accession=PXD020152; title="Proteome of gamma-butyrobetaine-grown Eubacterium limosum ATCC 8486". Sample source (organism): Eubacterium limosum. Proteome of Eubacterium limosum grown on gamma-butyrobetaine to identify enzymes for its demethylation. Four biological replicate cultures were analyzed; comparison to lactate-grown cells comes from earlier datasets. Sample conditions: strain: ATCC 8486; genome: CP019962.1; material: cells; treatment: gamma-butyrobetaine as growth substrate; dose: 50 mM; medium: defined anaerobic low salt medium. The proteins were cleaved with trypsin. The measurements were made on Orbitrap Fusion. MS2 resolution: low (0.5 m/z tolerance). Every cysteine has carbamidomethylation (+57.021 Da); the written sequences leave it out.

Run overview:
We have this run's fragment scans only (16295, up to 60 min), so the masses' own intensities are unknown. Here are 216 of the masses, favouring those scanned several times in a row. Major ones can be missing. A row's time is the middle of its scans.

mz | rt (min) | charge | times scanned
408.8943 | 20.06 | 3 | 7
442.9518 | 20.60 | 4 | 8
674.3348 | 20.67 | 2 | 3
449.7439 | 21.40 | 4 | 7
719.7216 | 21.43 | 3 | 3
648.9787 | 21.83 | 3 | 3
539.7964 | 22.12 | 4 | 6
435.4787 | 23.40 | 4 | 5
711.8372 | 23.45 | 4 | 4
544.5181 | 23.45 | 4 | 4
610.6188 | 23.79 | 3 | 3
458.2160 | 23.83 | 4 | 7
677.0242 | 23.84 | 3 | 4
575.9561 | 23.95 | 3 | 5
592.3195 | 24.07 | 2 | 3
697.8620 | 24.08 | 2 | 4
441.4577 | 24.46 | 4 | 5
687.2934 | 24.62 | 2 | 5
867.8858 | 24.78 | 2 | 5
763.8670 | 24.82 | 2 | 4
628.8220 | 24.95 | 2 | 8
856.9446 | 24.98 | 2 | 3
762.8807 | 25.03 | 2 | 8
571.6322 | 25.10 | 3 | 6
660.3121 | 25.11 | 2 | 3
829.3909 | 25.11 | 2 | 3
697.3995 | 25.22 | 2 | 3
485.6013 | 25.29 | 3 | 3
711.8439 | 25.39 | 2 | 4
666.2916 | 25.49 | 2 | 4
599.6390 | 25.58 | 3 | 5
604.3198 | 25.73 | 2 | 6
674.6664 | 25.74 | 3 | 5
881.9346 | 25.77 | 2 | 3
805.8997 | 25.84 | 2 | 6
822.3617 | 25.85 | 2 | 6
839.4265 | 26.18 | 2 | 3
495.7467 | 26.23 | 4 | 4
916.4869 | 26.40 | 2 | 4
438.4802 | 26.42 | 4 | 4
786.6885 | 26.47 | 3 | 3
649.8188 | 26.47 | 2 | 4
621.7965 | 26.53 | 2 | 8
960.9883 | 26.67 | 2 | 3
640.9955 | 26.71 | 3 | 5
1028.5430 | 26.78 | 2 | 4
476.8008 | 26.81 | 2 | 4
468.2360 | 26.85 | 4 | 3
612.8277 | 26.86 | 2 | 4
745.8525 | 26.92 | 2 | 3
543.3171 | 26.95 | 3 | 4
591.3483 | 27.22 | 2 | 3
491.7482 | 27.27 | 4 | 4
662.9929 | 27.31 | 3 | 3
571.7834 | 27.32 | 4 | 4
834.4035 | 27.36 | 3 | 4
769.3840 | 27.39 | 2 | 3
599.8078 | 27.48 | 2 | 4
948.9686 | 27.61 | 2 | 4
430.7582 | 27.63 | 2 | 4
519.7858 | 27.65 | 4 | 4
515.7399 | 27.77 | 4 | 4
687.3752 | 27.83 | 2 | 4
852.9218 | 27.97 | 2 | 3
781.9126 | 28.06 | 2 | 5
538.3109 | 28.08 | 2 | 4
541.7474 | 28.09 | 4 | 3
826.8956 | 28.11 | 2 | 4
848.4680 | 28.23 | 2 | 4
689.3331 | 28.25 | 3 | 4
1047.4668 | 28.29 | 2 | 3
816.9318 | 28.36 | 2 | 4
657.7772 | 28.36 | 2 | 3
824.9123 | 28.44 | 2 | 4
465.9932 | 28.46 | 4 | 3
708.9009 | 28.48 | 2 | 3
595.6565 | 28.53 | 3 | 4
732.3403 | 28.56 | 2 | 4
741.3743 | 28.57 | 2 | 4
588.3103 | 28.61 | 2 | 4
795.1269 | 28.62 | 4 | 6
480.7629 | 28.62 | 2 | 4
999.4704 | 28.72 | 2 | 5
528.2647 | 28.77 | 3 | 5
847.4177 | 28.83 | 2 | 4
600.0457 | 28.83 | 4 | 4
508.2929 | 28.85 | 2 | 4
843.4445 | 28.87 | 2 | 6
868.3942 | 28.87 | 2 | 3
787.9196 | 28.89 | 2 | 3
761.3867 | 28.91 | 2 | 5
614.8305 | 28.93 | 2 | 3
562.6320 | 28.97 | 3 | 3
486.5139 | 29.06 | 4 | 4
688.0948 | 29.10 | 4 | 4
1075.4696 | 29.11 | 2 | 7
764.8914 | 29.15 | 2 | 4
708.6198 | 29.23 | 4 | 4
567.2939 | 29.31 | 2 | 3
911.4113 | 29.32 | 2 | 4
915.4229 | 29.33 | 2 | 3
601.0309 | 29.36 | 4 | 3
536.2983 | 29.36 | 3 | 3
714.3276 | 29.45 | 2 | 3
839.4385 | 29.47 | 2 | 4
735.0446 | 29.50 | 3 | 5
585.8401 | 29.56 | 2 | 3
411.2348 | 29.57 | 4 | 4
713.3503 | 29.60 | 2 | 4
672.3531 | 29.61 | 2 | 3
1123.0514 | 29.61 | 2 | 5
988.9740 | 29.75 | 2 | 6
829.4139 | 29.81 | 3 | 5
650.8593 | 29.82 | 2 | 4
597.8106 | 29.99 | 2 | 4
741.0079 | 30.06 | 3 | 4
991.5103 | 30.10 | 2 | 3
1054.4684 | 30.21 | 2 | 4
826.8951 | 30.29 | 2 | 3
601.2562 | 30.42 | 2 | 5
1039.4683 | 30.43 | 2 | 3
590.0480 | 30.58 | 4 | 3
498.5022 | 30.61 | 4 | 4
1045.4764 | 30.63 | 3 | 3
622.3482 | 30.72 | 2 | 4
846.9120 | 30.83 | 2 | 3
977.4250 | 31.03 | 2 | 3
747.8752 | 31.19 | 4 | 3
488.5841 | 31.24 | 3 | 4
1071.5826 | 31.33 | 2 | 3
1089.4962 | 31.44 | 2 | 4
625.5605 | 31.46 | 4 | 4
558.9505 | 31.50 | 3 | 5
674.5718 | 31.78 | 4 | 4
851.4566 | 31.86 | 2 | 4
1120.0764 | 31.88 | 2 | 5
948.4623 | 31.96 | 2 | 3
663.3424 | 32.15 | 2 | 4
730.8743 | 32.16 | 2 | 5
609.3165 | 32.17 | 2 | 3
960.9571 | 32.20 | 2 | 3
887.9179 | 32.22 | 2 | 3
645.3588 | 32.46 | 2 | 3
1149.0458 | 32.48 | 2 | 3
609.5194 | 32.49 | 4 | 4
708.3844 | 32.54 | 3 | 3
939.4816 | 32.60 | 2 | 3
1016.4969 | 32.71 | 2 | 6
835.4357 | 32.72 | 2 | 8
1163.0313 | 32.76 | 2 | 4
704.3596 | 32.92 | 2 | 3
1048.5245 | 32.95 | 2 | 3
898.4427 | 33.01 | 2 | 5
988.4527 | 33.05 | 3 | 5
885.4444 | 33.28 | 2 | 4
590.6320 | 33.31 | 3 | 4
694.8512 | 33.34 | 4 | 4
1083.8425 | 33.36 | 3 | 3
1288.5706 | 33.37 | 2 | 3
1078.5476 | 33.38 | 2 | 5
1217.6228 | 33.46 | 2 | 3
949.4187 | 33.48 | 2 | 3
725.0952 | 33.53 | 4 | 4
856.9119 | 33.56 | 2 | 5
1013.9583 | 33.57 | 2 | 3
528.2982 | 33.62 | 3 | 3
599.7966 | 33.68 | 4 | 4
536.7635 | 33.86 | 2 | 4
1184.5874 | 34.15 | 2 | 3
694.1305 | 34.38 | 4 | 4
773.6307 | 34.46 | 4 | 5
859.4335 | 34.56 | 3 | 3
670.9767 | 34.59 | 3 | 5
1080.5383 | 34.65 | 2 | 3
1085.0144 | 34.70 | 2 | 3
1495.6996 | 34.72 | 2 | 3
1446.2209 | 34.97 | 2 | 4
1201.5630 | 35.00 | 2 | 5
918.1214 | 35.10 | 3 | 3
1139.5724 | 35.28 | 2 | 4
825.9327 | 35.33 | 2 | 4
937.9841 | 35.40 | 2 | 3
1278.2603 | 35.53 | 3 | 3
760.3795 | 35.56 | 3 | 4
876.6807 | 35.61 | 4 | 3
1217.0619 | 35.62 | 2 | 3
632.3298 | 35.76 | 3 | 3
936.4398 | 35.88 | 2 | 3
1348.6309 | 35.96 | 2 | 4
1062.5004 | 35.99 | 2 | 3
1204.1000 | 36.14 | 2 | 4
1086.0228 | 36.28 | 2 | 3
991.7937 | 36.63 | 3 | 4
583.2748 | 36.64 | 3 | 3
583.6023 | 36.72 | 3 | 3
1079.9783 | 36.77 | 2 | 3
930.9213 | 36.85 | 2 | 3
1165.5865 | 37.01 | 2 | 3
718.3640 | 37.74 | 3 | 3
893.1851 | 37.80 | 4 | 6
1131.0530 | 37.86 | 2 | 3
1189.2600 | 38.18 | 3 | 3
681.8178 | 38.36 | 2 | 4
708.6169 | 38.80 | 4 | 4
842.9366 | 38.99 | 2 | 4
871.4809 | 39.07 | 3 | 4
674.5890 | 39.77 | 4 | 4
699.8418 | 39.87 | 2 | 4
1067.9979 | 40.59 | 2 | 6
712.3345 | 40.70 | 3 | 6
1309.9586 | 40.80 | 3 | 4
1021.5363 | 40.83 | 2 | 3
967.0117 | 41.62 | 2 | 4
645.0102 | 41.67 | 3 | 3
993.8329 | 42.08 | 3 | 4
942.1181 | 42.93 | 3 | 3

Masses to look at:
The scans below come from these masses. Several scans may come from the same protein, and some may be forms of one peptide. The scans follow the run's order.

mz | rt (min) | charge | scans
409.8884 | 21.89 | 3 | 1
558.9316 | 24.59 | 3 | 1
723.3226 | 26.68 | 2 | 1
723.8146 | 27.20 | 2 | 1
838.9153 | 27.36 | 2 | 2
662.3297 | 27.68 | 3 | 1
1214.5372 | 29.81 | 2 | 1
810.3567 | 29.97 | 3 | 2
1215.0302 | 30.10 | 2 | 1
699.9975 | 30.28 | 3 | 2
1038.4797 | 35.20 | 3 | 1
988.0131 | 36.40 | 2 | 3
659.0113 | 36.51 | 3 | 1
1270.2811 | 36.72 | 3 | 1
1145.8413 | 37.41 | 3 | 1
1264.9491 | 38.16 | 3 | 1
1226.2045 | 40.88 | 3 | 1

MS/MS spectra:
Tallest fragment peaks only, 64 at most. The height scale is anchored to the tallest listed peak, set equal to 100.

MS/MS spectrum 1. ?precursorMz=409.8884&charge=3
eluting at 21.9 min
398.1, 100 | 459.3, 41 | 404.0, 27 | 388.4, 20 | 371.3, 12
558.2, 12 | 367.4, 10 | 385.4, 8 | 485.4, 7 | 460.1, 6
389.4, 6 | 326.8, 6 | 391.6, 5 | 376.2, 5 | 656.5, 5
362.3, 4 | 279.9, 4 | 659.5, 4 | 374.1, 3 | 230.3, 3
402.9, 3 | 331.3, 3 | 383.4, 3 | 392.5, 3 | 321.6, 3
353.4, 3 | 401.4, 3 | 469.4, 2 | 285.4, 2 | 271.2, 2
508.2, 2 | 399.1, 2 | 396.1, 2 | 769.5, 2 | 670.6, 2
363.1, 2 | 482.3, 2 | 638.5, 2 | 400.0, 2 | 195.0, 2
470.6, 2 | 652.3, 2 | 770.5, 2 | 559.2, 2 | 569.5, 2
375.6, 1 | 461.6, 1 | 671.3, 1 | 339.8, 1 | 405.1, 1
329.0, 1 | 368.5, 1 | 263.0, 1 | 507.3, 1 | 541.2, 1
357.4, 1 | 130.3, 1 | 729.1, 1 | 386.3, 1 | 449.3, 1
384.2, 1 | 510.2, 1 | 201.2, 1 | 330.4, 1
Ranking:
* LCHASTVAGLAK 0.99
Peak identities: 459.3 [y5], 404.0 [prec-H2O+++], 388.4 [y4], 371.3 [y4-NH3], 558.2 [y11++ or y6], 385.4 [b7++], 460.1 [y5 iso1], 389.4 [y4 iso1], 279.9 [y6++], 659.5 [y7], 230.3 [y5++], 331.3 [y3], 285.4 [b5++]

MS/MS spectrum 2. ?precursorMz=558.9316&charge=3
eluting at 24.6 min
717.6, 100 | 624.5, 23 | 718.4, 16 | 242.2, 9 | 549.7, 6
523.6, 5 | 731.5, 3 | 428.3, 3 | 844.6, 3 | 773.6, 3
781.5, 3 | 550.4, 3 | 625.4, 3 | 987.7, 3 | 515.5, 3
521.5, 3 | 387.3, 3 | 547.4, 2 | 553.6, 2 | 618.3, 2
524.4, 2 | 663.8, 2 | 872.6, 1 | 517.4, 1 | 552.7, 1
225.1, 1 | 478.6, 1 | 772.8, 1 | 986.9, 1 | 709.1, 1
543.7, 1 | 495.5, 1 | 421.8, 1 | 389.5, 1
Ranking:
* IQWPCPDKESEGTK 0.90
Peak identities: 717.6 [y12++], 624.5 [y11++], 242.2 [b2], 428.3 [b3], 781.5 [y13++]

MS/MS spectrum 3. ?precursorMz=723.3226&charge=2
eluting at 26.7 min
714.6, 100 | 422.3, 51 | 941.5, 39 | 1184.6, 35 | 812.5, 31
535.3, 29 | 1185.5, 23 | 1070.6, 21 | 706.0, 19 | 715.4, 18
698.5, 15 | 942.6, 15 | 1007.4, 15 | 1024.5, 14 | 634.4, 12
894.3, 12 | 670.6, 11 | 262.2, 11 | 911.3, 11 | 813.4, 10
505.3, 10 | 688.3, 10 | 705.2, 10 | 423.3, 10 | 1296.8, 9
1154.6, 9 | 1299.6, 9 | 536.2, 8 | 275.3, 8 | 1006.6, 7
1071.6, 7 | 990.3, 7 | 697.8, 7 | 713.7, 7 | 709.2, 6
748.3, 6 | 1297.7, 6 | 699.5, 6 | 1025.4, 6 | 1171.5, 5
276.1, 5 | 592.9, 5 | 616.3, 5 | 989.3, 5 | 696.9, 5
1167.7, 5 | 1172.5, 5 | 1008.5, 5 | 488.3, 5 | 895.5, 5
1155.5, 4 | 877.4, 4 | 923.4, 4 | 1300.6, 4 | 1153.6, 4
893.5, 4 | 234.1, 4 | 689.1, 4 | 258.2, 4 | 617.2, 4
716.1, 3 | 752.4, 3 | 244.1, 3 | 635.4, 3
Ranking:
* CTNEENYLFQK 0.99
Peak identities: 714.6 [prec-H2O++], 422.3 [y3], 941.5 [y7], 1184.6 [y9], 812.5 [y6], 535.3 [y4], 1185.5 [y9 iso1], 1070.6 [y8], 698.5 [y5], 942.6 [y7 iso1], 1007.4 [b8-NH3], 1024.5 [b8], 634.4 [b5], 894.3 [b7-NH3], 262.2 [b2], 911.3 [b7], 813.4 [y6 iso1], 505.3 [b4], 423.3 [y3 iso1], 1154.6 [b9-NH3], 1299.6 [b10], 536.2 [y4 iso1], 275.3 [y2], 1006.6 [b8-H2O], 1071.6 [y8 iso1], 748.3 [b6], 699.5 [y5 iso1], 1025.4 [b8 iso1], 1171.5 [b9], 592.9 [y9++], 616.3 [b5-H2O], 1172.5 [b9 iso1], 1008.5 [b8-NH3 iso1], 488.3 [b4-NH3], 1155.5 [b9-NH3 iso1], 1300.6 [b10 iso1], 1153.6 [b9-H2O], 893.5 [b7-H2O], 234.1 [a2], 258.2 [y2-NH3], 244.1 [b2-H2O], 635.4 [b5 iso1]

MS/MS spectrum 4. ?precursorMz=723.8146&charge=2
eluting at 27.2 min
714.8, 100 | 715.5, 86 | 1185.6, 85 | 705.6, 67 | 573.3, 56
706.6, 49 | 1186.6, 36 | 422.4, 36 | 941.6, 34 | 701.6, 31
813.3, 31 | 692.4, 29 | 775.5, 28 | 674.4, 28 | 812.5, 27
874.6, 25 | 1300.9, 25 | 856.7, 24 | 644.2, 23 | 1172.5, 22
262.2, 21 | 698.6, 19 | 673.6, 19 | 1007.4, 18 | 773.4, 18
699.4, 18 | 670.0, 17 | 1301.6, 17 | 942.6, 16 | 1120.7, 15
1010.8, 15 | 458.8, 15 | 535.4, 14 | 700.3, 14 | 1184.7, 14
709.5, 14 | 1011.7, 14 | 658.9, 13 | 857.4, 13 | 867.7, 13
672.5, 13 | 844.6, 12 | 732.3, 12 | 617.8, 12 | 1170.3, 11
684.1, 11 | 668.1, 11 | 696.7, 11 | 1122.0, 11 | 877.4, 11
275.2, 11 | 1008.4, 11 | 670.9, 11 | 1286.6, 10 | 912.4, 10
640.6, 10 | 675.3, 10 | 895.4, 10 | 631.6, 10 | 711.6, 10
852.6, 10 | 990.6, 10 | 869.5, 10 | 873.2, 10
Against scan 3, the neutral mass is about 0.98 Da heavier. Shared peaks include that scan's b2, y2, y3, y4, y5, y6 and y7.
Ranking:
* CTN[Deamidated]EENYLFQK 0.90
* CTNEEN[Deamidated]YLFQK 0.05
The doubt is over which residue is modified.
Peak identities (best match): 714.8 [prec-H2O++], 1185.6 [y9], 1186.6 [y9 iso1], 422.4 [y3], 941.6 [y7], 812.5 [y6], 1172.5 [b9], 262.2 [b2], 698.6 [y5], 1007.4 [b8-H2O], 942.6 [y7 iso1], 535.4 [y4], 732.3 [b6-NH3], 275.2 [y2], 1008.4 [b8-H2O iso1], 1286.6 [y10], 912.4 [b7], 895.4 [b7-NH3]

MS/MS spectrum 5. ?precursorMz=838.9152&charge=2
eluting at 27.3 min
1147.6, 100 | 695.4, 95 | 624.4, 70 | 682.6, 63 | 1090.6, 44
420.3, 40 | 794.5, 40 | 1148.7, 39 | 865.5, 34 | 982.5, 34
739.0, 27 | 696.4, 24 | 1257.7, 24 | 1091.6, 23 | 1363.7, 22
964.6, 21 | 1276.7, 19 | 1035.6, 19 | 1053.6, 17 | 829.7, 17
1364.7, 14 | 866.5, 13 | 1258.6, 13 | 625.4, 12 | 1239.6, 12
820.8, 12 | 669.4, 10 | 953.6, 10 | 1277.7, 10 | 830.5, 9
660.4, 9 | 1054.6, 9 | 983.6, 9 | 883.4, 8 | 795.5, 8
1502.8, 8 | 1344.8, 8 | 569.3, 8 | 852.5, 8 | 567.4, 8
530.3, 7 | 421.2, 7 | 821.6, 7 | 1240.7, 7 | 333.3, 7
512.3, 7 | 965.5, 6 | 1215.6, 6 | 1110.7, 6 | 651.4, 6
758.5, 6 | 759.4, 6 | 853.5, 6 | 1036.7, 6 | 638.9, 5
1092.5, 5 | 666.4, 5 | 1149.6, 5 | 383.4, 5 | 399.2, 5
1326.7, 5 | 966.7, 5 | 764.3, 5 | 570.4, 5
Ranking:
* EAISEGPQAVAGFSSAR 0.99
Peak identities: 1147.6 [y12], 695.4 [y7], 624.4 [y6], 682.6 [y14++], 1090.6 [y11], 420.3 [y4], 794.5 [y8], 1148.7 [y12 iso1], 865.5 [y9], 982.5 [b10], 739.0 [y15++], 696.4 [y7 iso1], 1257.7 [b13], 1091.6 [y11 iso1], 1363.7 [y14], 964.6 [b10-H2O], 1276.7 [y13], 1035.6 [b11-H2O], 1053.6 [b11], 829.7 [prec-H2O++], 1364.7 [y14 iso1], 1258.6 [b13 iso1], 625.4 [y6 iso1], 1239.6 [b13-H2O], 1277.7 [y13 iso1], 1054.6 [b11 iso1], 983.6 [b10 iso1], 883.4 [b9], 795.5 [y8 iso1], 1502.8 [b16], 1344.8 [b14], 569.3 [b6-H2O], 567.4 [y5], 530.3 [b5], 421.2 [y4 iso1], 333.3 [y3], 512.3 [b5-H2O], 1110.7 [b12], 1036.7 [b11-H2O iso1], 638.9 [y13++], 666.4 [b7-H2O], 383.4 [b4-H2O], 1326.7 [b14-H2O]

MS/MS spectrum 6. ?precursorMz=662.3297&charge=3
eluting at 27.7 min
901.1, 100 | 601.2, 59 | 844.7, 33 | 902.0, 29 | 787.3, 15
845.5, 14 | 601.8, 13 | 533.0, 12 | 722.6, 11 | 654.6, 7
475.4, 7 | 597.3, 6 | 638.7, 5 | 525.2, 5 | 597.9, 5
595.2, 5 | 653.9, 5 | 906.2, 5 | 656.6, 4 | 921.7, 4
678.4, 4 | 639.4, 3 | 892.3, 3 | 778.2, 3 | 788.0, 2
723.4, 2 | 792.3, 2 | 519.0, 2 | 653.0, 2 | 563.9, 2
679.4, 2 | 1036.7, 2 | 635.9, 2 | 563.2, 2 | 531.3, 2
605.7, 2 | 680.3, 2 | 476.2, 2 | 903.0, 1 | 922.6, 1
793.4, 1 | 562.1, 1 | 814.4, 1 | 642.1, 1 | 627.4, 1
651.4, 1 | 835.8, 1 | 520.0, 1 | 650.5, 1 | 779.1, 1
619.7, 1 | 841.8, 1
Ranking:
* AILDEHLEDRDFINER 0.99
Peak identities: 901.1 [y14++], 601.2 [y14+++], 844.7 [y13++], 787.3 [y12++], 533.0 [y8++], 722.6 [y11++], 475.4 [y7++], 653.9 [y10++], 906.2 [b15++], 678.4 [y5], 792.3 [b7]

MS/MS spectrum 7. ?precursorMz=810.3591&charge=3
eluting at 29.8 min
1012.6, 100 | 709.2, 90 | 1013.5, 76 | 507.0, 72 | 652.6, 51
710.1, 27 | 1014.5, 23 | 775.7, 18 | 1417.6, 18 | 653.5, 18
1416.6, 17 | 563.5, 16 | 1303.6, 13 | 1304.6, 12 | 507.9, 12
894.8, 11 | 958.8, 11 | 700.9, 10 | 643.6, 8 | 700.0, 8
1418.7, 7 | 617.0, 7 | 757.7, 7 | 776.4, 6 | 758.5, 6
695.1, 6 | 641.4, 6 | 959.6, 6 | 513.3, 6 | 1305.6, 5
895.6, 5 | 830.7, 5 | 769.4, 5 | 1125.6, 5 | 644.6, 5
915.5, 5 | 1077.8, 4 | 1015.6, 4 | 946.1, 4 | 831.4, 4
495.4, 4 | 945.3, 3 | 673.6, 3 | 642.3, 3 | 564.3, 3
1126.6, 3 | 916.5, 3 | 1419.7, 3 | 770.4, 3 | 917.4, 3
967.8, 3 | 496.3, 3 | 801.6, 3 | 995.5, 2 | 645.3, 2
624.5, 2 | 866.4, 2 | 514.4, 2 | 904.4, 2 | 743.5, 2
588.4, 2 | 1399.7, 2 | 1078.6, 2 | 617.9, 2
Ranking:
* GQNNVQ[Deamidated]GACDMGALPGDFTGYQK 0.30
* GQNN[Deamidated]VQGACDMGALPGDFTGYQK 0.25
* GQN[Deamidated]NVQGACDMGALPGDFTGYQK 0.20
* GQNNVQGACDMGALPGDFTGYQK isolated at M+1 0.15
Deamidation and a 13C precursor both add about 1 Da.
Peak identities (best match): 1012.6 [y9], 709.2 [b14++], 1013.5 [y9 iso1], 507.0 [y9++], 652.6 [b13++], 1417.6 [b14], 563.5 [y10++], 894.8 [y17++], 958.8 [y18++ or b19-H2O++], 1418.7 [b14 iso1], 513.3 [b5], 830.7 [y15++], 1125.6 [y10], 915.5 [y8], 1126.6 [y10 iso1], 916.5 [y8 iso1], 995.5 [y9-NH3], 514.4 [b5 iso1], 743.5 [y6]

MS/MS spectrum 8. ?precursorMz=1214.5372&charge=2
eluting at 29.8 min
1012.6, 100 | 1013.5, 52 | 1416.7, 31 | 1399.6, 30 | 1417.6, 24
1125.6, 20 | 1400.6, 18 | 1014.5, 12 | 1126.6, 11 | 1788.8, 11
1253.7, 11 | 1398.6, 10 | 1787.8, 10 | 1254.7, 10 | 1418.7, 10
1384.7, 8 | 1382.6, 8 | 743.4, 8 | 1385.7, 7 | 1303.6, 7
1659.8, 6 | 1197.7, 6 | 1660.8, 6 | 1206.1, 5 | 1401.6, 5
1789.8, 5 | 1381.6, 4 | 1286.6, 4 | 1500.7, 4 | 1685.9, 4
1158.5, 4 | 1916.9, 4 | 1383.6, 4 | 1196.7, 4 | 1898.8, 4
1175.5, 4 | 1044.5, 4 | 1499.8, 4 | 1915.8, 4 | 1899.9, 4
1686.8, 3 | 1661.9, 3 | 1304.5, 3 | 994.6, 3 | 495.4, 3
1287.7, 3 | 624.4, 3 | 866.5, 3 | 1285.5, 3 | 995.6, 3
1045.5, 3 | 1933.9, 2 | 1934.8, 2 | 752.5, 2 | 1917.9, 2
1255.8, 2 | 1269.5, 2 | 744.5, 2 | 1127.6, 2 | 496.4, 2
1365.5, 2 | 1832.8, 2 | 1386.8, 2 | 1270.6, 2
Ranking:
* GQNNVQGACDMGALPGDFTGYQK 0.99
Peak identities: 1012.6 [y9], 1013.5 [y9 iso1], 1416.7 [b14], 1399.6 [b14-NH3], 1417.6 [b14 iso1], 1125.6 [y10], 1400.6 [b14-NH3 iso1], 1126.6 [y10 iso1], 1788.8 [y17 iso1], 1253.7 [y12], 1398.6 [b14-H2O], 1787.8 [y17], 1254.7 [y12 iso1], 1384.7 [y13], 743.4 [y6], 1385.7 [y13 iso1], 1303.6 [b13], 1659.8 [y15], 1660.8 [y15 iso1], 1286.6 [b13-NH3], 1685.9 [b17], 1158.5 [b11-NH3], 1196.7 [y11], 1898.8 [y18-NH3], 1175.5 [b11], 1044.5 [b10], 1499.8 [y14], 1899.9 [y18-NH3 iso1], 1686.8 [b17 iso1], 1304.5 [b13 iso1], 994.6 [y9-H2O], 1287.7 [b13-NH3 iso1], 624.4 [b6-NH3], 1285.5 [b13-H2O], 1045.5 [b10 iso1], 1933.9 [b19], 1934.8 [b19 iso1], 752.5 [b8-NH3], 744.5 [y6 iso1], 1832.8 [b18]

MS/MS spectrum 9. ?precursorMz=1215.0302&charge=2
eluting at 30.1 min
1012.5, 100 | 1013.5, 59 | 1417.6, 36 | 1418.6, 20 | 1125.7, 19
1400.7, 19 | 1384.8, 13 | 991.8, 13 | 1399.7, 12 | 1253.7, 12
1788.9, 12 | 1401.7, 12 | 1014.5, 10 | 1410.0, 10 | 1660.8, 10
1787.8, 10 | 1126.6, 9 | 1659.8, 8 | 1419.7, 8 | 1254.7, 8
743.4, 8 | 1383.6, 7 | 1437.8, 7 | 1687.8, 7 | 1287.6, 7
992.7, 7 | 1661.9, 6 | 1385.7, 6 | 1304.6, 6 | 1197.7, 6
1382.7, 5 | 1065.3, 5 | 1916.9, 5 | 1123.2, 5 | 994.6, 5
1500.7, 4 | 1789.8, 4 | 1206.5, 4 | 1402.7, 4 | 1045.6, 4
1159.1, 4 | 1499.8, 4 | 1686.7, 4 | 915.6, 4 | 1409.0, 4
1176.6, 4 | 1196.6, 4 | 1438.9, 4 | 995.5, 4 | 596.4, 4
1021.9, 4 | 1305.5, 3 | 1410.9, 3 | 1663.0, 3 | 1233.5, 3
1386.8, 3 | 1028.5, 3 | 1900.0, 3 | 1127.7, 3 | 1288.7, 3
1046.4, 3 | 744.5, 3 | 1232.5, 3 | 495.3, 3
Ranking:
* GQNNVQ[Deamidated]GACDMGALPGDFTGYQK 0.45
* GQNN[Deamidated]VQGACDMGALPGDFTGYQK 0.25
* GQN[Deamidated]NVQGACDMGALPGDFTGYQK 0.15
* GQ[Deamidated]NNVQGACDMGALPGDFTGYQK 0.05
The doubt is over which residue is modified.
Peak identities (best match): 1012.5 [y9], 1013.5 [y9 iso1], 1417.6 [b14], 1418.6 [b14 iso1], 1125.7 [y10], 1400.7 [b14-NH3], 1384.8 [y13], 1399.7 [b14-H2O], 1253.7 [y12], 1788.9 [y17 iso1], 1401.7 [b14-NH3 iso1], 1660.8 [y15 iso1], 1787.8 [y17], 1126.6 [y10 iso1], 1659.8 [y15], 1254.7 [y12 iso1], 743.4 [y6], 1287.6 [b13-NH3], 1385.7 [y13 iso1], 1304.6 [b13], 994.6 [y9-H2O], 1500.7 [y14 iso1], 1045.6 [b10], 1499.8 [y14], 1686.7 [b17], 915.6 [y8], 1176.6 [b11], 1196.6 [y11], 596.4 [y5], 1305.5 [b13 iso1], 1233.5 [b12], 1028.5 [b10-NH3], 1288.7 [b13-NH3 iso1], 1046.4 [b10 iso1], 744.5 [y6 iso1]

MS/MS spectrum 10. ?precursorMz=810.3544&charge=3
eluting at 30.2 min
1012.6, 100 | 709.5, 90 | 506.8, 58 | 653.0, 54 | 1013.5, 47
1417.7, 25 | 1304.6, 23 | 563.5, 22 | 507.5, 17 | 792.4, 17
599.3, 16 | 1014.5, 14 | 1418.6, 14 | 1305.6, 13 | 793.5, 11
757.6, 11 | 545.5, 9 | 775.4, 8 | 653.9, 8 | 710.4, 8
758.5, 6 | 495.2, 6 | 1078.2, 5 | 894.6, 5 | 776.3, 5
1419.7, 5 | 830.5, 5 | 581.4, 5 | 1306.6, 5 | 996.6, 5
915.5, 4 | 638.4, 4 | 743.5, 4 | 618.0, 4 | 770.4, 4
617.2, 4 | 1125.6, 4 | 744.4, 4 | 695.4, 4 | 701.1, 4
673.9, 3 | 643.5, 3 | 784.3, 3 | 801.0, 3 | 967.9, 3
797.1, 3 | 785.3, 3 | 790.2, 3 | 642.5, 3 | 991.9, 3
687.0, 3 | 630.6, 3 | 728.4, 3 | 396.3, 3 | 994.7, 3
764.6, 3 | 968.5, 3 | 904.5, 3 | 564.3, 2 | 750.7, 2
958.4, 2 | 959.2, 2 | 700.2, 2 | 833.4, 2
Ranking:
* GQNN[Deamidated]VQGACDMGALPGDFTGYQK 0.35
* GQN[Deamidated]NVQGACDMGALPGDFTGYQK 0.35
* GQ[Deamidated]NNVQGACDMGALPGDFTGYQK 0.10
* GQNNVQ[Deamidated]GACDMGALPGDFTGYQK 0.05
The doubt is over which residue is modified.
Peak identities (best match): 1012.6 [y9], 709.5 [b14++], 506.8 [y9++], 653.0 [b13++], 1013.5 [y9 iso1], 1417.7 [b14], 1304.6 [b13], 563.5 [y10++], 1418.6 [b14 iso1], 1305.6 [b13 iso1], 757.6 [b15++], 495.2 [y4], 1078.2 [b21++], 894.6 [y17++], 830.5 [y15++], 996.6 [b20++], 915.5 [y8], 743.5 [y6], 770.4 [b8], 1125.6 [y10], 967.9 [b19++], 642.5 [b6], 750.7 [y14++], 958.4 [y18++]

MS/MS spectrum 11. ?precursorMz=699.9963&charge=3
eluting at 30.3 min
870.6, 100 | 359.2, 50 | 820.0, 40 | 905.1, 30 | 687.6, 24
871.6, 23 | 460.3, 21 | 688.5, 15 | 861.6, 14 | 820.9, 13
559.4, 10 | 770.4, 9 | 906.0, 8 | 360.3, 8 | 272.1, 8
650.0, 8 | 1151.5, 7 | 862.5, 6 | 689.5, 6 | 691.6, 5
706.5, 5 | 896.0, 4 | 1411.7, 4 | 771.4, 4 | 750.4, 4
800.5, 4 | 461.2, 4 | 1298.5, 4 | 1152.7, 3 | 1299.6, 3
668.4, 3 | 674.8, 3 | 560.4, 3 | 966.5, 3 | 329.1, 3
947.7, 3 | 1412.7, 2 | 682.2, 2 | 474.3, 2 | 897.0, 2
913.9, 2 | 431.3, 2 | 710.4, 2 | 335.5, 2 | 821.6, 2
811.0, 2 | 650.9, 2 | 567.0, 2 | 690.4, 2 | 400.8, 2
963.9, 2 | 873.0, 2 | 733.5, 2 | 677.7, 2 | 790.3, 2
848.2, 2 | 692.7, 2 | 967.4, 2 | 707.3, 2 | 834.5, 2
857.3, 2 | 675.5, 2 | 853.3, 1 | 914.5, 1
Ranking:
* TAEEN[Deamidated]GFSEGQFIQVTSPR 0.95
Peak identities: 870.6 [b16++], 359.2 [y3], 820.0 [b15++], 905.1 [b17-H2O++], 460.3 [y4], 861.6 [b16-H2O++], 559.4 [y5], 770.4 [b14++], 360.3 [y3 iso1], 272.1 [y2], 650.0 [b12++], 1151.5 [b11], 706.5 [b13++], 1411.7 [b13], 750.4 [b7], 800.5 [y7], 461.2 [y4 iso1], 1298.5 [b12], 1152.7 [b11 iso1], 1299.6 [b12 iso1], 674.8 [y12++], 560.4 [y5 iso1], 966.5 [b9], 947.7 [y8], 1412.7 [b13 iso1], 474.3 [y8++], 431.3 [b4], 967.4 [b9 iso1]

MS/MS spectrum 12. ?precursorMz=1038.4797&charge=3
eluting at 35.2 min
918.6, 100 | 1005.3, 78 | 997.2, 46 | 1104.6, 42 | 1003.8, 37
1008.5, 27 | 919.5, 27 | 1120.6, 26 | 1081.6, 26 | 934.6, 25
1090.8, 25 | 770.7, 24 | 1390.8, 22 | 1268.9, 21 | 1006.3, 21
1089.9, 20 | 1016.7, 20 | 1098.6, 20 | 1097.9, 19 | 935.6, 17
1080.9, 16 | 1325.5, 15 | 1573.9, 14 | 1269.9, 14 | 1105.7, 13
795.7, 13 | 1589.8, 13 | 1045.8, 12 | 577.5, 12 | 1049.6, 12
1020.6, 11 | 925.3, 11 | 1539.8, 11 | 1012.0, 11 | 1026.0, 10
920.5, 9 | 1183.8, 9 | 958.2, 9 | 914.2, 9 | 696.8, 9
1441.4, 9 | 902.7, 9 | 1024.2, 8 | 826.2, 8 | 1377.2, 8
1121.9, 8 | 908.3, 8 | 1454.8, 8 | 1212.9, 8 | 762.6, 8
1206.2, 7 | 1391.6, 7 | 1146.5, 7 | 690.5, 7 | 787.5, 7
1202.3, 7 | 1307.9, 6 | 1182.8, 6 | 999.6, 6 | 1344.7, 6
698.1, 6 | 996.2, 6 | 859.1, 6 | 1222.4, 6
Ranking:
* GM[Oxidation]FNVAHYIAPEDQPDETYPMILMTGR isolated at M+1 0.95
Peak identities: 918.6 [y8], 997.2 [y17++], 919.5 [y8 iso1], 1120.6 [b10], 1081.6 [y9], 1390.8 [b24++], 1268.9 [b22++], 1016.7 [b18++], 1325.5 [b23++], 795.7 [b14++], 1589.8 [b14], 577.5 [y5], 1049.6 [b9], 1441.4 [b25++], 1454.8 [y25++], 762.6 [y13++], 1146.5 [b20++], 690.5 [y6], 1182.8 [y10]

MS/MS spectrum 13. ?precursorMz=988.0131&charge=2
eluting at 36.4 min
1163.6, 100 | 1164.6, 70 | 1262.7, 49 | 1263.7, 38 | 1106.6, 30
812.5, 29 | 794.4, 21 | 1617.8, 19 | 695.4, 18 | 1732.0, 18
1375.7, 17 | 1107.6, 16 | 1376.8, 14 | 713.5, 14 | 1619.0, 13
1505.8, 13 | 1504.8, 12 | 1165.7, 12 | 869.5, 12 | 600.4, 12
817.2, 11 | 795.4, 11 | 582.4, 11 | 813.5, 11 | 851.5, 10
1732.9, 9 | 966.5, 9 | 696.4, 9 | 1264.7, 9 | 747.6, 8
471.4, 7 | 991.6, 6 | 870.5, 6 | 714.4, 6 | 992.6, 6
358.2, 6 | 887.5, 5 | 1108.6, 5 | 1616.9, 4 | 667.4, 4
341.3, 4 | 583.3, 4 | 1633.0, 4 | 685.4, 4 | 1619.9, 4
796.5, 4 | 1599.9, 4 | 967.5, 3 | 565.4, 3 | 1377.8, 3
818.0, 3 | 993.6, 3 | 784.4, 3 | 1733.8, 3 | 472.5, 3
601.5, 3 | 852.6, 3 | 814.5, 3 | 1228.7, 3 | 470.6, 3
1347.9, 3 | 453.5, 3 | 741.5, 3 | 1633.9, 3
Ranking:
* TAGIQEIVGDPFFEINPK 0.99
Peak identities: 1163.6 [y10], 1164.6 [y10 iso1], 1262.7 [y11], 1263.7 [y11 iso1], 1106.6 [y9], 812.5 [b8], 794.4 [b8-H2O], 1617.8 [b15], 695.4 [b7-H2O], 1732.0 [b16], 1375.7 [b13 or y12], 1107.6 [y9 iso1], 713.5 [b7], 1619.0 [b15 iso1], 1504.8 [y13 or b14], 869.5 [b9], 600.4 [y5 or b6], 817.2 [y14++], 813.5 [b8 iso1], 851.5 [b9-H2O], 1732.9 [b16 iso1], 966.5 [b10-H2O], 747.6 [y6], 991.6 [y8], 870.5 [b9 iso1], 714.4 [b7 iso1], 358.2 [y3], 341.3 [y3-NH3], 1633.0 [y14], 685.4 [a7], 1599.9 [b15-H2O], 784.4 [a8], 1228.7 [b12], 1633.9 [y14 iso1]

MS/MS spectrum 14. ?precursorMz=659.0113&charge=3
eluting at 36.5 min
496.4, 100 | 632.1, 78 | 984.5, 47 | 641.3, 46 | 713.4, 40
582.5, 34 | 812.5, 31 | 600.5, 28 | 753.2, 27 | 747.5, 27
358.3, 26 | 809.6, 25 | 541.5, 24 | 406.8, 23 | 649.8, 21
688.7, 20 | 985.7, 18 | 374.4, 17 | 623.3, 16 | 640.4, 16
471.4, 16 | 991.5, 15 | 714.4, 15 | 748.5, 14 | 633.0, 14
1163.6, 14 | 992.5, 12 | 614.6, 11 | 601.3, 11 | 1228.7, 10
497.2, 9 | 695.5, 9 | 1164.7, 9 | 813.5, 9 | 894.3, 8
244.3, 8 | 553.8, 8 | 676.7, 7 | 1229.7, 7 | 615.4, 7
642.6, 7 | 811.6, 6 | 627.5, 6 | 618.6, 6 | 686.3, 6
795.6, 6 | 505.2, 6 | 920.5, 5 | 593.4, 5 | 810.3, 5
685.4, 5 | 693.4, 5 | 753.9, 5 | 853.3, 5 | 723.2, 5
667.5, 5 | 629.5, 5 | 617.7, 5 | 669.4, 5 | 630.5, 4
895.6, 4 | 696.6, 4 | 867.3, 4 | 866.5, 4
The same neutral mass as scan 13, at another charge and at about the same time. Shared peaks include that scan's b7, b8, b12, y3, y6, y8 and y10.
Ranking:
* TAGIQEIVGDPFFEINPK 0.99
Peak identities: 496.4 [y8++], 632.1 [y11++], 984.5 [b10], 713.4 [b7], 582.5 [y10++], 812.5 [b8], 600.5 [y5], 753.2 [y13++ or b14++], 747.5 [y6], 358.3 [y3], 809.6 [b15++], 541.5 [b11++], 406.8 [b8++], 688.7 [y12++ or b13++], 985.7 [b10 iso1], 374.4 [y6++], 471.4 [y4 or b5], 991.5 [y8], 714.4 [b7 iso1], 748.5 [y6 iso1], 1163.6 [y10], 992.5 [y8 iso1], 601.3 [y5 iso1], 1228.7 [b12], 695.5 [b7-H2O], 1164.7 [y10 iso1], 813.5 [b8 iso1], 244.3 [y2], 553.8 [y9++], 1229.7 [b12 iso1], 696.6 [b7-H2O iso1], 866.5 [b16++]

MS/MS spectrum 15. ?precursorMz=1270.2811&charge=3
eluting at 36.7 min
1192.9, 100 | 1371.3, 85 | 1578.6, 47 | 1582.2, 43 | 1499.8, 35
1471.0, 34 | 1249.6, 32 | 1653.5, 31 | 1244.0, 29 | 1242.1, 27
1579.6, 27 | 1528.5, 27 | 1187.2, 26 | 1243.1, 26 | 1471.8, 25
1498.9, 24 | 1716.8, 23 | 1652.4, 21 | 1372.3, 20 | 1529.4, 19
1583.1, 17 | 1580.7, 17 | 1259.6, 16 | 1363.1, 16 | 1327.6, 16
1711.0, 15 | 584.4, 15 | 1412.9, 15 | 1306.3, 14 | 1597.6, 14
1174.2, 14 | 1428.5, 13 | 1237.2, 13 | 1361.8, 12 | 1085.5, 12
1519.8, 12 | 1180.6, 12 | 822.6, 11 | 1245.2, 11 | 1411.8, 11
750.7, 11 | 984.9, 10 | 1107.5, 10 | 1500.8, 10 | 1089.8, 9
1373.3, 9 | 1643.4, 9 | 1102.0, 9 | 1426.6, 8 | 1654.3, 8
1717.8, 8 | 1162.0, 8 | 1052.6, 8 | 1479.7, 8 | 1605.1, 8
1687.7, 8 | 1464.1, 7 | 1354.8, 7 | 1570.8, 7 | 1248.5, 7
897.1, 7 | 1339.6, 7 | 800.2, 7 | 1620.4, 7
Ranking:
* SFGSGAM[Oxidation]TNSIEEVDVMDVILVSGSNTTETHPVIGAK 0.90
Peak identities: 1578.6 [y30++], 1471.0 [y28++], 1249.6 [y12-H2O], 1242.1 [y24++], 1498.9 [y15], 1327.6 [b13], 1711.0 [y17], 584.4 [y6], 1306.3 [y25++], 1597.6 [y16], 1085.5 [y21++], 1180.6 [b12-H2O], 822.6 [y8], 1411.8 [y14], 1426.6 [b14], 1052.6 [y10], 1687.7 [y32++], 1354.8 [y13]

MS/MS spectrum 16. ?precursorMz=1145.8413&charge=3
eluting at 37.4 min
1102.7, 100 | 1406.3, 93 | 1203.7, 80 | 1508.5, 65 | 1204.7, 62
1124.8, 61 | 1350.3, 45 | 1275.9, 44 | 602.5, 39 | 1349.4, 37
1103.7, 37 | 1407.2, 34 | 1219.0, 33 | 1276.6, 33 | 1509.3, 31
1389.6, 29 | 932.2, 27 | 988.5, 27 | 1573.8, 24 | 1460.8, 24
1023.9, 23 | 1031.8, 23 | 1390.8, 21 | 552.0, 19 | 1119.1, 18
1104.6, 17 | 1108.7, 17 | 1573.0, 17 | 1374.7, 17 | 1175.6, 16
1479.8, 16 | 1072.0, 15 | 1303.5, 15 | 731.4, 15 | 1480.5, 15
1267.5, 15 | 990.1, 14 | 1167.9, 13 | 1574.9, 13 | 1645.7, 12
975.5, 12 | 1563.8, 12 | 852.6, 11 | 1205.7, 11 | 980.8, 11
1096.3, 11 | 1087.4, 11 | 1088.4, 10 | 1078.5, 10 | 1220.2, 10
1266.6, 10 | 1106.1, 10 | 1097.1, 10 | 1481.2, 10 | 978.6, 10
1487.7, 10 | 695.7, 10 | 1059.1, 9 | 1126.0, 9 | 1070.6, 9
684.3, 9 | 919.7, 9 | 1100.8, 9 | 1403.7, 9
Ranking:
* M[Oxidation]GSEGFNFNSSAEIMDEIASVTPSYAGVSHER 0.99
Peak identities: 1102.7 [y10], 1406.3 [y26++], 1203.7 [y11], 1508.5 [y28++], 1204.7 [y11 iso1], 1275.9 [y24++], 602.5 [y11++], 1349.4 [y25++], 1103.7 [y10 iso1], 1219.0 [y23++], 1389.6 [y13], 988.5 [b18++ or y9-NH3], 1573.8 [y15], 1460.8 [y14], 1023.9 [b19++], 1031.8 [y19++], 1390.8 [y13 iso1], 552.0 [y10++], 1573.0 [y29++], 1374.7 [b13], 1479.8 [y27++], 1167.9 [b22++], 1574.9 [y15 iso1], 1096.3 [y20++], 1087.4 [b10 or y20-H2O++], 1487.7 [b14], 684.3 [y6]

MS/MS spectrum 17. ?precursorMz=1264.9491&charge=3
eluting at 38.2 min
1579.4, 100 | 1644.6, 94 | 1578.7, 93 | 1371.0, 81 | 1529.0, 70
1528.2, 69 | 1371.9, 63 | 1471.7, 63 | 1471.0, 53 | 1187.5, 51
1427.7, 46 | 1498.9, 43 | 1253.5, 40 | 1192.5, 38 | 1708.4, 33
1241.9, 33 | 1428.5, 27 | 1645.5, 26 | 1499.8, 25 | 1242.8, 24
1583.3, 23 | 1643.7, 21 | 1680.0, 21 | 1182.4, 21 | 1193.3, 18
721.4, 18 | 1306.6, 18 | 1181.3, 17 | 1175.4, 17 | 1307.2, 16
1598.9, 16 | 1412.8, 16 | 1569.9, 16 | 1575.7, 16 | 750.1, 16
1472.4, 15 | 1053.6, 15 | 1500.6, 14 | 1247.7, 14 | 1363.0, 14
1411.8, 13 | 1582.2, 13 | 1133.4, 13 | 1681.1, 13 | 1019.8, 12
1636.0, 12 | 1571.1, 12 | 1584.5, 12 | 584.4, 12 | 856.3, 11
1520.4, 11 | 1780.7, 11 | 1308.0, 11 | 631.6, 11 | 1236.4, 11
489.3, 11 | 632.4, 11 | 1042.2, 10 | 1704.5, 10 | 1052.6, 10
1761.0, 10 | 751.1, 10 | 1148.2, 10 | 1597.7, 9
Against scan 15, the neutral mass is about 16.00 Da lighter. Shared peaks include scan 15's y10, y14, y15, y16, y24++, y25++, y28++ and y30++.
Ranking:
* SFGSGAMTNSIEEVDVMDVILVSGSNTTETHPVIGAK 0.90
Peak identities: 1578.7 [y30++], 1371.0 [y26++], 1528.2 [y29++], 1471.0 [y28++], 1427.7 [y27++], 1498.9 [y15], 1192.5 [y23++], 1241.9 [y24++], 1499.8 [y15 iso1], 1643.7 [y31++], 1182.4 [b12], 721.4 [y7], 1306.6 [y25++], 1412.8 [b28-H2O++], 750.1 [y15++], 1053.6 [b11], 1411.8 [y14], 1019.8 [y20++], 584.4 [y6], 856.3 [y17++], 489.3 [b6-H2O], 1042.2 [b20++], 1052.6 [y10], 1148.2 [b22++], 1597.7 [y16]

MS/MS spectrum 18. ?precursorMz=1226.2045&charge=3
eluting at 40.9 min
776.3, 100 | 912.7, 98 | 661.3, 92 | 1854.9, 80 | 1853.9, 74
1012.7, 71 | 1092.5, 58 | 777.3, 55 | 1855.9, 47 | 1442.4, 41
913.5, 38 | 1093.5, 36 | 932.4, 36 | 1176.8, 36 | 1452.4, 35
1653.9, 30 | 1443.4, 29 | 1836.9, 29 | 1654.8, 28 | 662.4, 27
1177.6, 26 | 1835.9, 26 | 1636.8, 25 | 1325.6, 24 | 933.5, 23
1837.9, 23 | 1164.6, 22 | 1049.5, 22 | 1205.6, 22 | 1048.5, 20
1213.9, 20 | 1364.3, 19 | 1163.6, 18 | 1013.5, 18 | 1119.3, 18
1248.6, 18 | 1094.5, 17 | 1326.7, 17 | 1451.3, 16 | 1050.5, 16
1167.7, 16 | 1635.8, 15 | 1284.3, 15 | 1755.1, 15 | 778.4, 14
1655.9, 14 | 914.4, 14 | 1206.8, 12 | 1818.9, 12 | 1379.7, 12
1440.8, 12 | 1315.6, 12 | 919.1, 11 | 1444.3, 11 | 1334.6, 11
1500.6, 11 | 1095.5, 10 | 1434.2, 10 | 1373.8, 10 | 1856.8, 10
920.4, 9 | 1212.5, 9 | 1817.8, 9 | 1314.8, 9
Ranking:
* TENFDALEEYLNTITVEECAEICGVDPEEMR 0.99
Peak identities: 776.3 [y6], 912.7 [y15++], 661.3 [y5], 1854.9 [b16 iso1], 1853.9 [b16], 1012.7 [y17++], 1092.5 [y9], 777.3 [y6 iso1], 1442.4 [b25-H2O++], 1093.5 [y9 iso1], 932.4 [y8], 1176.8 [y20++], 1653.9 [b14], 1836.9 [b16-H2O iso1], 1654.8 [b14 iso1], 662.4 [y5 iso1], 1835.9 [b16-H2O], 1636.8 [b14-NH3], 1325.6 [b11], 933.5 [y8 iso1], 1049.5 [b9], 1205.6 [y10], 1364.3 [b23-H2O++], 1326.7 [b11 iso1], 1451.3 [b25++], 1050.5 [b9 iso1], 1635.8 [b14-H2O], 1284.3 [b22-H2O++], 1334.6 [y11], 1500.6 [y25++], 920.4 [b8], 1212.5 [b10], 1314.8 [y22++]

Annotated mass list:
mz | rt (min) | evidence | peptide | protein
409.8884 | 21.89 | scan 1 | LCHASTVAGLAK | Formate dehydrogenase subunit alpha (A0AAC9QV84)
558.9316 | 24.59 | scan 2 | IQWPCPDKESEGTK | Formate dehydrogenase subunit alpha (A0AAC9QV84)
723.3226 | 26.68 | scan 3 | CTNEENYLFQK | Formate dehydrogenase subunit alpha (A0AAC9QV84)
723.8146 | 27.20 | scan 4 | CTN[Deamidated]EENYLFQK (site uncertain) | Formate dehydrogenase subunit alpha (A0AAC9QV84)
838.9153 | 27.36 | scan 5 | EAISEGPQAVAGFSSAR | Formate dehydrogenase subunit alpha (A0AAC9QV84)
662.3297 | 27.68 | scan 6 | AILDEHLEDRDFINER | Formate dehydrogenase subunit alpha (A0AAC9QV84)
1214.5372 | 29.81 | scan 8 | GQNNVQGACDMGALPGDFTGYQK | Formate dehydrogenase subunit alpha (A0AAC9QV84)
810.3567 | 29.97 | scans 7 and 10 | GQNN[Deamidated]VQGACDMGALPGDFTGYQK (site uncertain) | Formate dehydrogenase subunit alpha (A0AAC9QV84)
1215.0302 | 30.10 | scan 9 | GQNNVQ[Deamidated]GACDMGALPGDFTGYQK (site uncertain) | Formate dehydrogenase subunit alpha (A0AAC9QV84)
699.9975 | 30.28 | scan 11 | TAEEN[Deamidated]GFSEGQFIQVTSPR | Formate dehydrogenase subunit alpha (A0AAC9QV84)
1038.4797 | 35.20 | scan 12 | GM[Oxidation]FNVAHYIAPEDQPDETYPMILMTGR isolated at M+1 | Formate dehydrogenase subunit alpha (A0AAC9QV84)
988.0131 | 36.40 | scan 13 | TAGIQEIVGDPFFEINPK | Formate dehydrogenase subunit alpha (A0AAC9QV84)
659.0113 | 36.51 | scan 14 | TAGIQEIVGDPFFEINPK | Formate dehydrogenase subunit alpha (A0AAC9QV84)
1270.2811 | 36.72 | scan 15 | SFGSGAM[Oxidation]TNSIEEVDVMDVILVSGSNTTETHPVIGAK | Formate dehydrogenase subunit alpha (A0AAC9QV84)
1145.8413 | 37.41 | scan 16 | M[Oxidation]GSEGFNFNSSAEIMDEIASVTPSYAGVSHER | Formate dehydrogenase subunit alpha (A0AAC9QV84)
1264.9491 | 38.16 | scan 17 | SFGSGAMTNSIEEVDVMDVILVSGSNTTETHPVIGAK | Formate dehydrogenase subunit alpha (A0AAC9QV84)
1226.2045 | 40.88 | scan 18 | TENFDALEEYLNTITVEECAEICGVDPEEMR | Formate dehydrogenase subunit alpha (A0AAC9QV84)

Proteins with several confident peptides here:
- Scans 1, 2, 3, 4, 5, 6, 7, 8, 9, 10, 11, 12, 13, 14, 15, 16, 17 and 18: 12 peptides of Formate dehydrogenase subunit alpha (B2M23_12645, A0AAC9QV84). These scans cover residues 306-333, 350-398, 444-490, 545-567, 699-730, 737-750, 762-788 and 802-838 of its 895 residues.